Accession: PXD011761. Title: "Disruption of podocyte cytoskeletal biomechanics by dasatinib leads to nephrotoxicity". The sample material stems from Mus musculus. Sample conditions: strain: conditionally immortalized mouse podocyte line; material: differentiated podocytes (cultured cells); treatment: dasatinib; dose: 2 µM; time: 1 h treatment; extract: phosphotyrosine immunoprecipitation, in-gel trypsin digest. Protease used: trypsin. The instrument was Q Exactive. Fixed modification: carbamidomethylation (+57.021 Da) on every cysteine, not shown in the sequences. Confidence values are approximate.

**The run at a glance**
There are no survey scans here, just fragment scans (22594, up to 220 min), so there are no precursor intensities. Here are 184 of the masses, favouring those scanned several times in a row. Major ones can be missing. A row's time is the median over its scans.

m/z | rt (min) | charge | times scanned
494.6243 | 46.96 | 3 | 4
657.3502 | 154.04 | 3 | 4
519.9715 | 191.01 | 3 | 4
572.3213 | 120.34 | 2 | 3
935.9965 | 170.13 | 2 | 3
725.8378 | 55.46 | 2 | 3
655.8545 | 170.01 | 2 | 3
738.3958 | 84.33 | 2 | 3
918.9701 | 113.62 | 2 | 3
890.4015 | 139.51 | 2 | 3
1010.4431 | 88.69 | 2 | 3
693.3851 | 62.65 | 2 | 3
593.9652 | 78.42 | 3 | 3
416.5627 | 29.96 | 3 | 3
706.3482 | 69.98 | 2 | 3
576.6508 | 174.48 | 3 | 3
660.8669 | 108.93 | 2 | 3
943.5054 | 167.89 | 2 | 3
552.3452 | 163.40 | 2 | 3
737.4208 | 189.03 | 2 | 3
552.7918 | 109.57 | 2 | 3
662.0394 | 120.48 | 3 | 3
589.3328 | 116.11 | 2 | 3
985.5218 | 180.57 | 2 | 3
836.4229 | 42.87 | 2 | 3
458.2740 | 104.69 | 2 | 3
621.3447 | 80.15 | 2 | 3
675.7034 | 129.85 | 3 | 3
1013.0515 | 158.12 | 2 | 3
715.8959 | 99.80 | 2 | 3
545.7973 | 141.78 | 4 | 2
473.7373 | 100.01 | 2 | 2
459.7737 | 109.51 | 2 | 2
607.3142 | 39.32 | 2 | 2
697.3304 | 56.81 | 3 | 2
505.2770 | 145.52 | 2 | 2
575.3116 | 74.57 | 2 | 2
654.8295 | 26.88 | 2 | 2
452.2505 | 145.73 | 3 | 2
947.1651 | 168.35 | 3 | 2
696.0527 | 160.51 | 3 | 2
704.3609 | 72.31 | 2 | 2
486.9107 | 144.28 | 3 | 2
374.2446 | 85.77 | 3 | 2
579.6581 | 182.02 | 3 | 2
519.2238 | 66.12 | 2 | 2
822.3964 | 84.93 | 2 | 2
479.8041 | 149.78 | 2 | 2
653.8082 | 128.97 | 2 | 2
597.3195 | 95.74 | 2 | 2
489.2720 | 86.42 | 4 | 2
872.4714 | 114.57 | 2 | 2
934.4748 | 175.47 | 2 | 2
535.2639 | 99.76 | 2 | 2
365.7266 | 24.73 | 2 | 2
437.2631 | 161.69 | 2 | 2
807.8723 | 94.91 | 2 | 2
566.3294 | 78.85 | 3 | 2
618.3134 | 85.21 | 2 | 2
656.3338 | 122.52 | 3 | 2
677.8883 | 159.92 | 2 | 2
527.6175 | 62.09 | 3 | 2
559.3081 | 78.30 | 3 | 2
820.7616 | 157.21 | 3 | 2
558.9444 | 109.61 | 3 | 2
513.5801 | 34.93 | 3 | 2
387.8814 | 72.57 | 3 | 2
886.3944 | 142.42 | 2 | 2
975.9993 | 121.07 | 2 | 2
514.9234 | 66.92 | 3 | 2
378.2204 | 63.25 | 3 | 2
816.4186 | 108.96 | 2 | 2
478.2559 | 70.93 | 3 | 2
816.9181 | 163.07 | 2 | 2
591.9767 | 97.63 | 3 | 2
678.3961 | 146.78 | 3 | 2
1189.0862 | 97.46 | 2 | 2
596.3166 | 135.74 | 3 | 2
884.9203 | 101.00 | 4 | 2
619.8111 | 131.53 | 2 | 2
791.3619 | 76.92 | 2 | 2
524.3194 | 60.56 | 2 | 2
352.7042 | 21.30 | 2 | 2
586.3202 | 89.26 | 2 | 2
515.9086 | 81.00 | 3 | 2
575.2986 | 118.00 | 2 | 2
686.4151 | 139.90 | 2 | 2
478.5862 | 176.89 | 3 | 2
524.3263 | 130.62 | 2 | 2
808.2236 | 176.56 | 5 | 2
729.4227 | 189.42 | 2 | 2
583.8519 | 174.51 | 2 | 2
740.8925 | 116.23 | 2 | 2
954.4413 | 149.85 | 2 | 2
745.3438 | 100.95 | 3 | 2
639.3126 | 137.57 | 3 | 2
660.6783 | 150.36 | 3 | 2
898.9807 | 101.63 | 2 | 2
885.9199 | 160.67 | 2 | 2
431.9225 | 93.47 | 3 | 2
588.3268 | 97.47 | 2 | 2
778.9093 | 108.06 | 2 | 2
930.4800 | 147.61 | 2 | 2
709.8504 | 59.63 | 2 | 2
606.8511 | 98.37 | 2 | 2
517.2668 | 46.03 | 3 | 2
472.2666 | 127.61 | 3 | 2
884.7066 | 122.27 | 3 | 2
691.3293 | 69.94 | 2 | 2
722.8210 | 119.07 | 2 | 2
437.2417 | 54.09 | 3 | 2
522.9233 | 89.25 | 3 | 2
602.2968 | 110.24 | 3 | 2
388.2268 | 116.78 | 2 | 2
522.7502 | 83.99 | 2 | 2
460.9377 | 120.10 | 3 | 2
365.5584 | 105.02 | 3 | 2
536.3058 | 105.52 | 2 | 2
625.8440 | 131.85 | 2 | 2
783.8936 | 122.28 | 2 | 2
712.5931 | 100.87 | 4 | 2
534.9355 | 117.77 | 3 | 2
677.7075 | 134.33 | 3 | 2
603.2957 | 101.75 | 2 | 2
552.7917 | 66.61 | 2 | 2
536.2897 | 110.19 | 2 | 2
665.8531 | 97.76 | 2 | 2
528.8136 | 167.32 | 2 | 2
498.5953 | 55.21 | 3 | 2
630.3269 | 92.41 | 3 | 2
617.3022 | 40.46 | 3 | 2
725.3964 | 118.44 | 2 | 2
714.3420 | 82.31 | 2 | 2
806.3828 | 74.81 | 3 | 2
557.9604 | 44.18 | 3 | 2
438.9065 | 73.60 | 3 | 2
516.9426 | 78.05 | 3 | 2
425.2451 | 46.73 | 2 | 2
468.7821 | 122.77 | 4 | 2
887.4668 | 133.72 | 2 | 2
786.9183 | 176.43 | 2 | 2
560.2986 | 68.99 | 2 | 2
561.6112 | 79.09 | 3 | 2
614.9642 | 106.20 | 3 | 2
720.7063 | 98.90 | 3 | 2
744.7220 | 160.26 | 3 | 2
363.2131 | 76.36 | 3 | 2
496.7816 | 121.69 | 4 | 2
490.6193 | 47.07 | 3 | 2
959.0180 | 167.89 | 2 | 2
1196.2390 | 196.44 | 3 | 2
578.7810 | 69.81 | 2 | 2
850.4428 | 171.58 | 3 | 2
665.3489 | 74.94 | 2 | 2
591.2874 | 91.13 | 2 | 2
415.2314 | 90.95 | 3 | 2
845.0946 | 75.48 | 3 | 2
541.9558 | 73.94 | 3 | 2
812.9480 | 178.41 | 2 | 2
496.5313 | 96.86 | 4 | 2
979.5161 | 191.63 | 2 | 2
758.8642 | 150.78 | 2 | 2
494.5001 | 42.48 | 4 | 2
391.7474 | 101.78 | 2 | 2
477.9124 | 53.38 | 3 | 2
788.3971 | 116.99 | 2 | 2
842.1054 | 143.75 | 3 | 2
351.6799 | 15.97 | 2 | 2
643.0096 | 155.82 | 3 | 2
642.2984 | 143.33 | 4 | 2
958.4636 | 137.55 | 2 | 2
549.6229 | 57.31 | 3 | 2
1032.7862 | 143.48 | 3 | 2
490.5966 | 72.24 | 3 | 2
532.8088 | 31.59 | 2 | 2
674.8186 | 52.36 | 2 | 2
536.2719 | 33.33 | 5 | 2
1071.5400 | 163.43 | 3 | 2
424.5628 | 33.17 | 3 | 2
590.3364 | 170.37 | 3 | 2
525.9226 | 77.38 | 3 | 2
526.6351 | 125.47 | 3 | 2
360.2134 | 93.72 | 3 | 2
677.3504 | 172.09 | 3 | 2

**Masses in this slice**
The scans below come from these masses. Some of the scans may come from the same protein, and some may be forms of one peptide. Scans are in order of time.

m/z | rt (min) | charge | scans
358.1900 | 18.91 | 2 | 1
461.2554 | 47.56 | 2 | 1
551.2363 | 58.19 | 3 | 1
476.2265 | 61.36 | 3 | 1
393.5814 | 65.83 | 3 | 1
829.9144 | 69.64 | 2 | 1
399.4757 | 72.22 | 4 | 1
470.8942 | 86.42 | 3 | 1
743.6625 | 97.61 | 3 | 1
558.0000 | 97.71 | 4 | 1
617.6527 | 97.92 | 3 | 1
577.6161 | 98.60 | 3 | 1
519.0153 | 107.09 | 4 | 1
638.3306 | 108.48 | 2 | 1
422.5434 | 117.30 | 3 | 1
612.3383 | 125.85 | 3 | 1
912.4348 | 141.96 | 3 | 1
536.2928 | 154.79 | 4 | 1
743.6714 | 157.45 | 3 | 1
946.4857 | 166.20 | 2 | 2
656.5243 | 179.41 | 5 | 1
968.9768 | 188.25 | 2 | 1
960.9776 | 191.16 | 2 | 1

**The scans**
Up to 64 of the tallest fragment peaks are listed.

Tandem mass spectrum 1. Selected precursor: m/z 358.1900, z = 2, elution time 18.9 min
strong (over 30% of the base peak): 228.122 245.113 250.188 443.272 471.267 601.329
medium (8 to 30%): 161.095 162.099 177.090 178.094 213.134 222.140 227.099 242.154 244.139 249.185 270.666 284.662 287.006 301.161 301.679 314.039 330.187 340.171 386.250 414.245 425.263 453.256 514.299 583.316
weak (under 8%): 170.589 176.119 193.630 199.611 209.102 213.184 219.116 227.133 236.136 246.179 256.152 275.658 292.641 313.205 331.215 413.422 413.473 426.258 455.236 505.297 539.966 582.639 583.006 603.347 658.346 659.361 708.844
Best match: GGSRLPE (high, 99%)
From: Translocator protein (Tspo, P50637)
Assigned peaks: b4-H2O²⁺ 170.589, y2-H2O 227.099, b5-H2O²⁺ 227.133, b5²⁺ 236.136, internal SR 244.139, y2 245.113, b6-H2O²⁺ 275.658, b6²⁺ 284.662, internal GSR 301.161, b4-H2O 340.171, internal GSRL 414.245, a5 443.272, b5-H2O 453.256, b5 471.267, y4 514.299, y5-H2O 583.316, y5 601.329, y6 658.346

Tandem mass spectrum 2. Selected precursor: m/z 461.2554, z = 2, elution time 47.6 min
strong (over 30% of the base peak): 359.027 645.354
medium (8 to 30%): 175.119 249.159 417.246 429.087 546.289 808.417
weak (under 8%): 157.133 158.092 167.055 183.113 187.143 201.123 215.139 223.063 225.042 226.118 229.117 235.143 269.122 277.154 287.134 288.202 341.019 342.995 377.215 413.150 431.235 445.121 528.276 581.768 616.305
Best match: IYVEIER (high, 99%)
From: 26S proteasome non-ATPase regulatory subunit 12 (Psmd12, Q9D8W5)
Assigned peaks: y1-NH3 158.092, y1 175.119, internal VE-CO 201.123, internal VE 229.117, a2 249.159, b2 277.154, y2-NH3 287.134, y3 417.246, y4-H2O 528.276, y4 546.289, y5 645.354, y6 808.417

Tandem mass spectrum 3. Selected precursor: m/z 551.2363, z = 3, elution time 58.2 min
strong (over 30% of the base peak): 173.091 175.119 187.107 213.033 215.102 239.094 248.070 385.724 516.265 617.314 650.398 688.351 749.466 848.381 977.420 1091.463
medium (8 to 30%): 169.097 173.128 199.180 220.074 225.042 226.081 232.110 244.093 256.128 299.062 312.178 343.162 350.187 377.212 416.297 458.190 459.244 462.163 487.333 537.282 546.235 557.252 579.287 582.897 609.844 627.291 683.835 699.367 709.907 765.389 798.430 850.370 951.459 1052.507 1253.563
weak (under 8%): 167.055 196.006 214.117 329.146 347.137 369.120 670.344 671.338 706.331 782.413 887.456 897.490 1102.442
Best match: SCVDVNECATGFHR (high, 99%)
From: Nidogen-2 (Nid2, O88322)
Assigned peaks: internal AT 173.091, y1 175.119, internal VD-CO 187.107, internal VN 214.117, internal VD 215.102, a2 220.074, internal NE-H2O 226.081, internal NE 244.093, b2 248.070, y2 312.178, internal DVN 329.146, internal VNE 343.162, b3 347.137, y3 459.244, b4 462.163, y4 516.265, y9²⁺ 546.235, y5 617.314, y6-H2O 670.344, y6 688.351, y7 848.381, y8 977.420, y9 1091.463

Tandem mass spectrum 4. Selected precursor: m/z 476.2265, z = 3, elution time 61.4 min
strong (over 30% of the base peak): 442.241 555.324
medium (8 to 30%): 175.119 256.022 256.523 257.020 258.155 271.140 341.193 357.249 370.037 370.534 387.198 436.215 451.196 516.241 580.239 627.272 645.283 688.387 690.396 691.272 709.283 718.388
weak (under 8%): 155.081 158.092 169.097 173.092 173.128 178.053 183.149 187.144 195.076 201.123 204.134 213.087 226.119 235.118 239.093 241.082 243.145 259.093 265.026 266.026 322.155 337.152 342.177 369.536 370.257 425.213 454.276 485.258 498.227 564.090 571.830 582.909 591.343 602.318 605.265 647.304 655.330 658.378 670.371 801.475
Best match: IVSDFREEM(ox)ER (fairly high, 90%)
From: Vomeronasal 2, receptor 102 (Vmn2r102, L7N279)
Assigned peaks: y1-NH3 158.092, y1 175.119, y3-CH4SO 387.198, y3 451.196, y4-CH4SO 516.241, y4 580.239, y5-CH4SO 645.283, a6 690.396, y5-H2O 691.272, y5 709.283, b6 718.388

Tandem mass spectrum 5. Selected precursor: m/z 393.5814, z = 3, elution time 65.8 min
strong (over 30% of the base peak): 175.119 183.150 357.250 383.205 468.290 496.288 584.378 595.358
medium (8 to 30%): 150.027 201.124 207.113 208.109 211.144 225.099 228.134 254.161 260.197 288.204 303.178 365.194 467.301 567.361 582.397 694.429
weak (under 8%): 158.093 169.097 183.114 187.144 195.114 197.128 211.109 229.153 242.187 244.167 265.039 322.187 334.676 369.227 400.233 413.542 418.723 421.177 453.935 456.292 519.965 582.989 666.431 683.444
Best match: RPEIVVQPLK (high, 99%)
From: MAGUK p55 subfamily member 7 (Mpp7, Q8BVD5)
Assigned peaks: internal PL-CO 183.150, internal PL 211.144, internal VQ 228.134, y2-H2O 242.187, b2 254.161, y2 260.197, y3 357.250, b3-H2O 365.194, b3 383.205, y4-H2O 467.301, a4 468.290, b4 496.288, a5 567.361, y5 584.378, b5 595.358, a6 666.431, y6 683.444, b6 694.429

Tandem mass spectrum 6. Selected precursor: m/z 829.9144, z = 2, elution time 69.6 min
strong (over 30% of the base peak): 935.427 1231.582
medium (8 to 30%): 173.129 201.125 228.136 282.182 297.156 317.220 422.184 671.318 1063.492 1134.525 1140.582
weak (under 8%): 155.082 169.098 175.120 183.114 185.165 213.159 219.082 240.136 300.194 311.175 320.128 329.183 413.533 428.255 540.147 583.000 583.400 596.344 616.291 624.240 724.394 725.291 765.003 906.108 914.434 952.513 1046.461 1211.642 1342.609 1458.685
Best match: VTVQPAQPLTSDCSR (high, 99%)
From: Hedgehog-interacting protein (Hhip, Q7TN16)
Assigned peaks: internal PA 169.098, a2 173.129, y1 175.120, b2-H2O 183.114, b2 201.125, internal VQ 228.136, b3-H2O 282.182, internal QPA 297.156, b3 300.194, internal TVQ-H2O 311.175, internal TVQ 329.183, y3 422.184, b4 428.255, b6 596.344, y11²⁺ 616.291, y5 624.240, y12-H2O²⁺ 671.318, b7 724.394, y6 725.291, y8 935.427, y9-NH3 1046.461, y9 1063.492, y10 1134.525, y11 1231.582, y12-NH3 1342.609

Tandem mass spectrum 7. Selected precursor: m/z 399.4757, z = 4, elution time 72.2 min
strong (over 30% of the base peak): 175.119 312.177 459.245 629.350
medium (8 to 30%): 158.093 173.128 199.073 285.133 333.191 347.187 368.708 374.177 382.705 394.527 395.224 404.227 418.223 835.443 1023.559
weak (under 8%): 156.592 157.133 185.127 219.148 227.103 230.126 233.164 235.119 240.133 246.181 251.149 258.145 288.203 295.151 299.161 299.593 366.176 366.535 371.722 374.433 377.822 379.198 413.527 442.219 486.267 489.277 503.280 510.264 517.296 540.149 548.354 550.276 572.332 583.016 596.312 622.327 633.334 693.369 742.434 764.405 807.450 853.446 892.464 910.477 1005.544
Best match: EKRPEAAALGLFHR (high, 99%)
From: Mitochondrial potassium channel (Ccdc51, Q3URS9)
Assigned peaks: y2²⁺ 156.592, internal AL-CO 157.133, y1-NH3 158.093, y1 175.119, internal AL 185.127, internal PE 227.103, y3²⁺ 230.126, b2-H2O 240.133, b2 258.145, internal FH 285.133, y2-NH3 295.151, y2 312.177, b6-H2O²⁺ 347.187, y6²⁺ 371.722, b7-H2O²⁺ 382.705, b8-H2O²⁺ 418.223, y3-NH3 442.219, y3 459.245, b10-H2O²⁺ 503.280, y4 572.332, b5-H2O 622.327, y5 629.350, b6-H2O 693.369, y6 742.434, b7-H2O 764.405, b8-H2O 835.443, b8 853.446, b10-H2O 1005.544, b10 1023.559

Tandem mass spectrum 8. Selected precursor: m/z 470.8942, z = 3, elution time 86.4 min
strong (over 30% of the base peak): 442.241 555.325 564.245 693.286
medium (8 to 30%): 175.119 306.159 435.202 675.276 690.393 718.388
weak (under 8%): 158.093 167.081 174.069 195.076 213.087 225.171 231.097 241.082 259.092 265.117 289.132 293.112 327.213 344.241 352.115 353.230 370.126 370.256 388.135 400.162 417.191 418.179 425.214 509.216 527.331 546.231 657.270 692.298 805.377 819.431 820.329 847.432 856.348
Compared with scan 4, the neutral mass is about 16.00 Da lighter. Recurring here: that scan's b6 and y1. Moved by the same mass: that scan's y3 to 435.202, y4 to 564.245, y5 to 693.286.
Best match: IVSDFREEMER (medium, 80%); alternatively IVSDRFEEMER (very low, 5%)
The order of two neighbouring residues is in doubt.
From: Vomeronasal 2, receptor 102 (Vmn2r102, L7N279), if the peptide is right
Assigned peaks, taking the likeliest candidate: y1-NH3 158.093, y1 175.119, y3-H2O 417.191, y3-NH3 418.179, y3 435.202, y4-H2O 546.231, y4 564.245, y5-H2O 675.276, a6 690.393, y5 693.286, b6 718.388, a7 819.431, b7 847.432

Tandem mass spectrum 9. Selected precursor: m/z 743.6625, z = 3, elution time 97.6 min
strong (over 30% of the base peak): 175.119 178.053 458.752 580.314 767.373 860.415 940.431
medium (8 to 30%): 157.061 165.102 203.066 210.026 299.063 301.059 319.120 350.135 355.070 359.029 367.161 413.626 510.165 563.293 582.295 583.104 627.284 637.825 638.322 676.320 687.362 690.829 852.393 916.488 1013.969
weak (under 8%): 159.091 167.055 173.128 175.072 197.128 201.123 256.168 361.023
Best match: SDFCWCVDKDGRELQGTR (high, 99%)
From: Nidogen-2 (Nid2, O88322)
Assigned peaks: imm(W) 159.091, a2 175.072, y1 175.119, b2 203.066, b3 350.135, y8²⁺ 458.752, b4 510.165, y10²⁺ 580.314, y11²⁺ 637.825, y12²⁺ 687.362, y13²⁺ 767.373, y14²⁺ 860.415, y8 916.488, y15²⁺ 940.431, y16²⁺ 1013.969

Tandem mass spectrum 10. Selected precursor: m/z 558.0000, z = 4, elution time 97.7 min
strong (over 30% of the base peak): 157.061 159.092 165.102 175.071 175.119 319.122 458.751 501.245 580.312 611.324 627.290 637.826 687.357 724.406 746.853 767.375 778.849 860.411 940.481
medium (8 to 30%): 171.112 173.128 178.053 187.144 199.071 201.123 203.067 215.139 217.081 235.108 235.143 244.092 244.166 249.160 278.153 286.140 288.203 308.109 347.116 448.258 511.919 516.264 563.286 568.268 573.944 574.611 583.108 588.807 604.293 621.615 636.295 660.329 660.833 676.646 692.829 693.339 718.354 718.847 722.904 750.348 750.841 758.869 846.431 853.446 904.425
Same neutral mass as scan 9, at another charge and at about the same time. Shared peaks include scan 9's b2, y1, y8²⁺, y10²⁺, y11²⁺, y12²⁺, y13²⁺ and y14²⁺.
Best match: SDFCWCVDKDGRELQGTR (high, 99%)
From: Nidogen-2 (Nid2, O88322)
Assigned peaks: imm(W) 159.092, a2 175.071, y1 175.119, b2 203.067, y8²⁺ 458.751, y13³⁺ 511.919, y9²⁺ 516.264, y14³⁺ 573.944, y10²⁺ 580.312, y15³⁺ 627.290, y11²⁺ 637.826, y12²⁺ 687.357, y13-NH3²⁺ 758.869, y13²⁺ 767.375, y14²⁺ 860.411

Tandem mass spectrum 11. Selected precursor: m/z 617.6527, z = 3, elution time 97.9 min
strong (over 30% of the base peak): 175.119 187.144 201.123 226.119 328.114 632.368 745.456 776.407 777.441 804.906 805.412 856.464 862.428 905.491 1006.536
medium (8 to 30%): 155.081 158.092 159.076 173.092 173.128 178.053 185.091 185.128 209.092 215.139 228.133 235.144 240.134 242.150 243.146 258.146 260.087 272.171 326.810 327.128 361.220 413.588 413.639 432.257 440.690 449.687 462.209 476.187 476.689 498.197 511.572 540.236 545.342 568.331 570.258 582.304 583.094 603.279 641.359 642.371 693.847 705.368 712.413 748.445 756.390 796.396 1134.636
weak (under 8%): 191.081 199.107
Best match: KNPDDFKTCISLAVSR (high, 99%)
From: AP-2 complex subunit alpha-1 (Ap2a1, P17426)
Assigned peaks: y1-NH3 158.092, internal IS-CO 173.128, y1 175.119, internal LA 185.128, internal IS 201.123, b2-NH3 226.119, internal AVS-H2O 240.134, b2 243.146, internal AVS 258.146, internal NPD 327.128, internal PDD 328.114, y3 361.220, y4 432.257, y5 545.342, b5 570.258, internal PDDFK 603.279, y6 632.368, y11²⁺ 641.359, y7 745.456, y13²⁺ 756.390, y14-NH3²⁺ 796.396, y14²⁺ 804.906, y14²⁺ iso1 805.412, y8 905.491, y9 1006.536, y10 1134.636

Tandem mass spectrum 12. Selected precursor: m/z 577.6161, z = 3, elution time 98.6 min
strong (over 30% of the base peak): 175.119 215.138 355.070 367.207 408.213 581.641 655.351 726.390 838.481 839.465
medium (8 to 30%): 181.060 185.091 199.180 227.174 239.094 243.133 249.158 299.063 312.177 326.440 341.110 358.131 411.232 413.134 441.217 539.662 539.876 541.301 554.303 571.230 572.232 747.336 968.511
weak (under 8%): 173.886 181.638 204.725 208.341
Best match: EDNQYLELATLEHR (high, 99%)
From: Mitochondrial potassium channel (Ccdc51, Q3URS9)
Assigned peaks: y1 175.119, y2 312.177, b3-H2O 341.110, y7-H2O²⁺ 411.232, y3 441.217, y9²⁺ 541.301, y4 554.303, y5 655.351, y6 726.390, y7 839.465, y8 968.511

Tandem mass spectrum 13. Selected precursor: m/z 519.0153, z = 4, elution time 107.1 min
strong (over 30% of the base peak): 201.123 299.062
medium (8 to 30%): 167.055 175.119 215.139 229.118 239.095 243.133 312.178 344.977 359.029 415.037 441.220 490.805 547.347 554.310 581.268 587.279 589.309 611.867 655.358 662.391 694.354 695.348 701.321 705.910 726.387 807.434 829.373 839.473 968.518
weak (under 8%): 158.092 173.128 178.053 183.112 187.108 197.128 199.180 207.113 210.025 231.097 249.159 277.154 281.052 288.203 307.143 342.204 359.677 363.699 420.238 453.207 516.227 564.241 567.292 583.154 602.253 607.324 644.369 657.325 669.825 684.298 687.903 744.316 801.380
Relative to scan 12, the neutral mass is about 342.21 Da heavier. Shared peaks include scan 12's y1, y2, y3, y4, y5, y6, y7 and y8.
Best match: VSREDNQYLELATLEHR (high, 99%)
From: Mitochondrial potassium channel (Ccdc51, Q3URS9)
Assigned peaks: y1-NH3 158.092, y1 175.119, b2 187.108, y2 312.178, y6²⁺ 363.699, y7²⁺ 420.238, y3 441.220, y4 554.310, b5 587.279, y5 655.358, b6-NH3 684.298, b6 701.321, y6 726.387, a7 801.380, b7 829.373, y7 839.473, y8 968.518

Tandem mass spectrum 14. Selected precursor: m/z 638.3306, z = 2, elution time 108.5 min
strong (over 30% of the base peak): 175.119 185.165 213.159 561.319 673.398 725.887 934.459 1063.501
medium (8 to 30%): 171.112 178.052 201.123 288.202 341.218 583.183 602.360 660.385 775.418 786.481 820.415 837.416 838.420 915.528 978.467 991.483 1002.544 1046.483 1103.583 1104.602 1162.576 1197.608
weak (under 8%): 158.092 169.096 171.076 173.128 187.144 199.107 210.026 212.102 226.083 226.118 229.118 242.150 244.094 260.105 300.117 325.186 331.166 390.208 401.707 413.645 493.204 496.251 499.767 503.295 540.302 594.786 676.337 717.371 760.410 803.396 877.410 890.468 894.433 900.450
Best match: LVENCVCLLR (high, 99%)
From: Catenin delta-1 (Ctnnd1, P30999)
Assigned peaks: y1-NH3 158.092, y1 175.119, a2 185.165, internal VE-CO 201.123, b2 213.159, internal EN-H2O 226.083, internal VE 229.118, internal EN 244.094, internal CV 260.105, y2 288.202, y4 561.319, y5 660.385, y6-NH3 803.396, y6 820.415, y7 934.459, y8-NH3 1046.483, y8 1063.501, y9 1162.576

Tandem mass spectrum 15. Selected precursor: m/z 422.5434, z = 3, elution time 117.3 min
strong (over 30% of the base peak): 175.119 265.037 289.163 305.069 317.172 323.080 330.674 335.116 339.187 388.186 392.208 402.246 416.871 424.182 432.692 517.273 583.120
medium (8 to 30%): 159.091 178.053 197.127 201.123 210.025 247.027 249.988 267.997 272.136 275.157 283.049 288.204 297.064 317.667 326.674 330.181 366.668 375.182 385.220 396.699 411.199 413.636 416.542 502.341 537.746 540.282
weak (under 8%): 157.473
Best match: QTYELNDLNR (fairly high, 90%)
From: Phospholipid phosphatase-related protein type 4 (Plppr4, Q7TME0)
Assigned peaks: y1 175.119, y2-NH3 272.136, y2 289.163, y3-NH3 385.220, y3 402.246, p-H2O³⁺ 416.542, p-NH3³⁺ 416.871, y4 517.273

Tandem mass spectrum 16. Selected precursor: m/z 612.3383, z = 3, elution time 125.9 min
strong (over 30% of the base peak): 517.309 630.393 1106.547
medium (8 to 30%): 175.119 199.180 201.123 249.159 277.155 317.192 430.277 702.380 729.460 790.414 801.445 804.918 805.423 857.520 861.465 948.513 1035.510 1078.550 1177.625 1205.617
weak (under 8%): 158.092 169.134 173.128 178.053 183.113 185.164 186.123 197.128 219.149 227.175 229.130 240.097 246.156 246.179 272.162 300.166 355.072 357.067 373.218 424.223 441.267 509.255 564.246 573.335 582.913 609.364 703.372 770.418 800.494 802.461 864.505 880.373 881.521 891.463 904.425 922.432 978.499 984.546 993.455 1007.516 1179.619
Best match: ILYREDTSGAVLSLAAR (high, 99%)
From: Nidogen-2 (Nid2, O88322)
Assigned peaks: y1-NH3 158.092, internal LS-CO 173.128, y1 175.119, internal LS-H2O 183.113, a2 199.180, internal LS 201.123, b2 227.175, y2-NH3 229.130, y2 246.156, internal LY-CO 249.159, internal SLA 272.162, internal LY 277.155, y3-NH3 300.166, y3 317.192, y4 430.277, b9-H2O²⁺ 509.255, y5 517.309, y6 630.393, b13²⁺ 703.372, y7 729.460, b6 790.414, y8 800.494, y15²⁺ 804.918, y15²⁺ iso1 805.423, y9 857.520, y16²⁺ 861.465, b7 891.463, a9 1007.516, b9 1035.510, a10 1078.550, b10 1106.547, a11 1177.625, b11 1205.617

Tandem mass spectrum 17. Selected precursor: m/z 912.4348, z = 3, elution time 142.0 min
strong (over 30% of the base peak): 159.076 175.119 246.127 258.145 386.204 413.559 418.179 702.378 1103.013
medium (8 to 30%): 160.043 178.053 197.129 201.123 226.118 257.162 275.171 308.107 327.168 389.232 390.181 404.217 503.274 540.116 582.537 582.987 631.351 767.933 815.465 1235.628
Best match: TGVCICFYQNKEEYQLAQVEQK (high, 99%)
From: Nucleolar RNA helicase 2 (Ddx21, Q9JIK5)
Assigned peaks: b2 159.076, y2-H2O 257.162, b3 258.145, y2 275.171, internal CF 308.107, y3-H2O 386.204, a4 390.181, y3 404.217, b4 418.179, y4 503.274, y5 631.351, y6 702.378, y7 815.465, y17²⁺ 1103.013, y10 1235.628

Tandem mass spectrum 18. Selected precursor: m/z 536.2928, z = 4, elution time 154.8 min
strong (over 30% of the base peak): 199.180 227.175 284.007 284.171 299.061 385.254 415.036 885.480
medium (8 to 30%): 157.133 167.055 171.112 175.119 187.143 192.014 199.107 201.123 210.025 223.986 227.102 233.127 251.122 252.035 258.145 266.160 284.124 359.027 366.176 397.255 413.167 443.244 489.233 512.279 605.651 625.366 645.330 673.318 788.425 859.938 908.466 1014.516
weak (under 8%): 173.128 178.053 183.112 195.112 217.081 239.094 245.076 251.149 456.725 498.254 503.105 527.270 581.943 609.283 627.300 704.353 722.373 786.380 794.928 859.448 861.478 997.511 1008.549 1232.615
Best match: ILTPEGELFKEPYLDIHK (high, 99%)
From: Hedgehog-interacting protein (Hhip, Q7TN16)
Assigned peaks: a2 199.180, b2 227.175, y2-H2O 266.160, internal PEG 284.124, y2 284.171, internal DIH 366.176, y3 397.255, internal PEGE 413.167, y7²⁺ 443.244, internal PYLD 489.233, y4 512.279, y15³⁺ 605.651, y5 625.366, internal PEGELF 673.318, b7-H2O 722.373, y6 788.425, y13²⁺ 794.928, y14²⁺ 859.448, y7 885.480, y8-NH3 997.511, y8 1014.516

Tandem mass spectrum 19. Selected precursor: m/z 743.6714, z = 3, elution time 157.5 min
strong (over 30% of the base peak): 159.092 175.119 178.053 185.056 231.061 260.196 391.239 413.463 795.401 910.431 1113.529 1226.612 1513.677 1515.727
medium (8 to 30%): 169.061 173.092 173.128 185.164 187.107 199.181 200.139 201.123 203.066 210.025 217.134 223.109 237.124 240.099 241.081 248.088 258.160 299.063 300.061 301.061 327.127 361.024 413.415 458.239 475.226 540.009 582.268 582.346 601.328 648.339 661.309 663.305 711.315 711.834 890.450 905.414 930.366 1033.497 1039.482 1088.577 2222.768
Best match: DDQGTAKPFTEEDFQEMIK (fairly high, 90%)
From: MAGUK p55 subfamily member 7 (Mpp7, Q8BVD5)
Assigned peaks: a2 203.066, b2 231.061, y2 260.196, y3 391.239, y5 648.339, y6 795.401, y7 910.431, y8 1039.482, y12 1513.677

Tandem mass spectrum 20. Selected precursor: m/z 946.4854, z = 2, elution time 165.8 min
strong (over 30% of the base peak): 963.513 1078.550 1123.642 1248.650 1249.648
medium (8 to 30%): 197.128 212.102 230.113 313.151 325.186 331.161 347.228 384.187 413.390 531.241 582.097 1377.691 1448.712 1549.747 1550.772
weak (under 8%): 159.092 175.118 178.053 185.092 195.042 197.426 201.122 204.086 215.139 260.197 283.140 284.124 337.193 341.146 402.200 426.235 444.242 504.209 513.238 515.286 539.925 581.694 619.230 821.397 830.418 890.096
Best match: ITQTAEGLDPENYLSIK (high, 99%)
From: Nidogen-2 (Nid2, O88322)
Assigned peaks: b2-H2O 197.128, internal LS 201.122, internal TQ-H2O 212.102, b2 215.139, internal TQ 230.113, y2 260.197, internal TQT-H2O 313.151, b3-H2O 325.186, internal TQT 331.161, internal PEN 341.146, y3 347.228, internal TQTA 402.200, b4-H2O 426.235, b4 444.242, internal PENY 504.209, b5 515.286, y15-H2O²⁺ 830.418, y8 963.513, y9 1078.550, y11 1248.650, y11 iso1 1249.648, y12 1377.691, y13 1448.712, y14 1549.747

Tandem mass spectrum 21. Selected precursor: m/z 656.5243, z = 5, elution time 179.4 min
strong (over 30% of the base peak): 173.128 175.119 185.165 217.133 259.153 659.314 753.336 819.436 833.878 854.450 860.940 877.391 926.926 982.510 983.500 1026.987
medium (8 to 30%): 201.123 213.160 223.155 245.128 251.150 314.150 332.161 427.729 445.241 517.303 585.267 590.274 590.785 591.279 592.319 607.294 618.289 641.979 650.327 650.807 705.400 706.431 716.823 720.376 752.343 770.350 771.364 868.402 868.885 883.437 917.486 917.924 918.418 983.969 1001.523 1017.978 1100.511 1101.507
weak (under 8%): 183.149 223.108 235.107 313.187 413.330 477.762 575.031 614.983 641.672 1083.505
Best match: VIQNHLNYPFSIVSYADHFYHTDWRR (high, 99%)
From: Nidogen-2 (Nid2, O88322)
Assigned peaks: internal SI-CO 173.128, y1 175.119, a2 185.165, internal SI 201.123, b2 213.160, internal HL-CO 223.155, internal FS 235.107, y5³⁺ 245.128, internal HL 251.150, y3²⁺ 259.153, internal PFS-H2O 314.150, internal PFS 332.161, internal PFSI 445.241, y3 517.303, y13³⁺ 585.267, y8²⁺ 590.785, b5 592.319, y14³⁺ 618.289, y9-NH3²⁺ 650.807, y9²⁺ 659.314, b6 705.400, y10²⁺ 716.823, y11²⁺ 752.343, b7 819.436, y12²⁺ 833.878, y13-H2O²⁺ 868.402, y13-NH3²⁺ 868.885, y13²⁺ 877.391, y14-H2O²⁺ 917.924, y14-NH3²⁺ 918.418, y14²⁺ 926.926, b8 982.510, y16-H2O²⁺ 1017.978, y16²⁺ 1026.987, y17²⁺ 1100.511

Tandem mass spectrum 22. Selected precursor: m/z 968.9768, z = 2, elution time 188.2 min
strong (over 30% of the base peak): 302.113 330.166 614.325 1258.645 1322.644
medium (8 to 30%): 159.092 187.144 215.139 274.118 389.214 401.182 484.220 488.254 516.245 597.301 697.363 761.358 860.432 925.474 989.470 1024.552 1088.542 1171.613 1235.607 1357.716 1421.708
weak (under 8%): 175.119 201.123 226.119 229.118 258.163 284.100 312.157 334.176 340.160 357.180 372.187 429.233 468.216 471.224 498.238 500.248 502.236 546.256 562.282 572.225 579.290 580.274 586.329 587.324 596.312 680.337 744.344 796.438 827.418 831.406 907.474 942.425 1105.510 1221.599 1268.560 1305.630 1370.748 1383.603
Best match: TIDWVSFVEVM(ox)PQNQK (high, 99%)
From: ATP synthase peripheral stalk subunit d, mitochondrial (Atp5pd, Q9DCX2)
Assigned peaks: imm(W) 159.092, a2 187.144, internal ID-CO 201.123, b2 215.139, internal PQ 226.119, internal ID 229.118, internal DW-CO 274.118, internal DW 302.113, b3-H2O 312.157, b3 330.166, internal VSF 334.176, internal PQN 340.160, y3-NH3 372.187, y3 389.214, internal DWV 401.182, b4-H2O 498.238, y4-NH3 500.248, b4 516.245, b5-H2O 597.301, y5 614.325, y6-CH4SO 697.363, y6 761.358, b7-H2O 831.406, y7 860.432, y8-CH4SO 925.474, y8 989.470, y9 1088.542, y10-CH4SO 1171.613, y10 1235.607, y11-CH4SO 1258.645, y11 1322.644, y12-CH4SO 1357.716, y12 1421.708

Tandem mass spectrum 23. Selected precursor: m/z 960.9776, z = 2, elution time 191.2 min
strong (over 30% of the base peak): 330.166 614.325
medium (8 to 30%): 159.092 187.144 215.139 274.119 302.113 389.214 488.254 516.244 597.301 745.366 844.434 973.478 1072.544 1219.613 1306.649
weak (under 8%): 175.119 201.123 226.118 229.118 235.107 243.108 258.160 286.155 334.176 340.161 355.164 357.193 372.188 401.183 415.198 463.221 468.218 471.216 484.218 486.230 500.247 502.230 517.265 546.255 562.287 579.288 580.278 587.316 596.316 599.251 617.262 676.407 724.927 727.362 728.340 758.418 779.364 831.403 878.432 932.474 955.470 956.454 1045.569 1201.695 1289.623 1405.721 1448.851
Compared with scan 22, the neutral mass is about 16.00 Da lighter. Recurring here: scan 22's b2, b3, b4, y3 and y5. Moved by the same mass: scan 22's y6 to 745.366, y7 to 844.434, y8 to 973.478, y9 to 1072.544, y10 to 1219.613.
Best match: TIDWVSFVEVMPQNQK (high, 99%)
From: ATP synthase peripheral stalk subunit d, mitochondrial (Atp5pd, Q9DCX2)
Assigned peaks: imm(W) 159.092, a2 187.144, internal ID-CO 201.123, b2 215.139, internal PQ 226.118, internal ID 229.118, internal SF 235.107, internal QN 243.108, internal WV-CO 258.160, internal DW-CO 274.119, internal WV 286.155, internal DW 302.113, b3 330.166, internal VSF 334.176, internal PQN 340.161, y3-NH3 372.188, y3 389.214, internal DWV 401.183, internal IDW 415.198, internal SFVE 463.221, internal PQNQ 468.218, a4 488.254, y4-NH3 500.247, b4 516.244, b5-H2O 597.301, y5 614.325, y6-NH3 728.340, y6 745.366, b7-H2O 831.403, y7 844.434, y8-H2O 955.470, y8-NH3 956.454, y8 973.478, y9 1072.544, y10 1219.613, b11-H2O 1289.623, y11 1306.649, y12 1405.721

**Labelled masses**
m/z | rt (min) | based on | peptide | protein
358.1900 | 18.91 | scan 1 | GGSRLPE | Tspo
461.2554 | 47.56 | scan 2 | IYVEIER | Psmd12
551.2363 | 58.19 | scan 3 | SCVDVNECATGFHR | Nid2
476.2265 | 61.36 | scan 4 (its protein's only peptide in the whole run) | IVSDFREEM(ox)ER | Vmn2r102 (rests on one peptide)
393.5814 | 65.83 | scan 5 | RPEIVVQPLK | Mpp7
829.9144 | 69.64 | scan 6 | VTVQPAQPLTSDCSR | Hhip
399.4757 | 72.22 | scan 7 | EKRPEAAALGLFHR | Ccdc51
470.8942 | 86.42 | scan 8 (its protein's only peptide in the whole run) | IVSDFREEMER (uncertain) | Vmn2r102, if the peptide is right (rests on one peptide)
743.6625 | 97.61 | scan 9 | SDFCWCVDKDGRELQGTR | Nid2
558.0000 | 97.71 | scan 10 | SDFCWCVDKDGRELQGTR | Nid2
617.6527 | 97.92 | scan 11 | KNPDDFKTCISLAVSR | Ap2a1
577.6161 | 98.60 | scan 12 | EDNQYLELATLEHR | Ccdc51
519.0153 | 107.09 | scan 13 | VSREDNQYLELATLEHR | Ccdc51
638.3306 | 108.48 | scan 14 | LVENCVCLLR | Ctnnd1
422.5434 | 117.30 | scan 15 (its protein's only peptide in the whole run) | QTYELNDLNR | Plppr4 (rests on one peptide)
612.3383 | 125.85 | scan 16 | ILYREDTSGAVLSLAAR | Nid2
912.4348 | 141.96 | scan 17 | TGVCICFYQNKEEYQLAQVEQK | Ddx21
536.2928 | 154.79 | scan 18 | ILTPEGELFKEPYLDIHK | Hhip
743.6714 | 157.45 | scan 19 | DDQGTAKPFTEEDFQEMIK | Mpp7
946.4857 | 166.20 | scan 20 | ITQTAEGLDPENYLSIK | Nid2
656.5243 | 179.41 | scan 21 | VIQNHLNYPFSIVSYADHFYHTDWRR | Nid2
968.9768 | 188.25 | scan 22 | TIDWVSFVEVM(ox)PQNQK | Atp5pd
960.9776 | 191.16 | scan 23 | TIDWVSFVEVMPQNQK | Atp5pd

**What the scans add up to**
- Scans 3, 9, 10, 16, 20 and 21: 5 peptides of Nidogen-2 (Nid2, O88322). These scans cover residues 122-138, 652-668, 821-834, 1086-1103 and 1338-1363 of its 1403 residues.
- Scans 5 and 19: 2 peptides of MAGUK p55 subfamily member 7 (Mpp7, Q8BVD5). These scans cover residues 302-311 and 508-526 of its 576 residues.
- Scans 6 and 18: 2 peptides of Hedgehog-interacting protein (Hhip, Q7TN16). These scans cover residues 253-270 and 596-610 of its 700 residues.
- Scans 7, 12 and 13: 3 peptides of Mitochondrial potassium channel (Ccdc51, Q3URS9). These scans cover residues 43-56 and 137-153 of its 406 residues.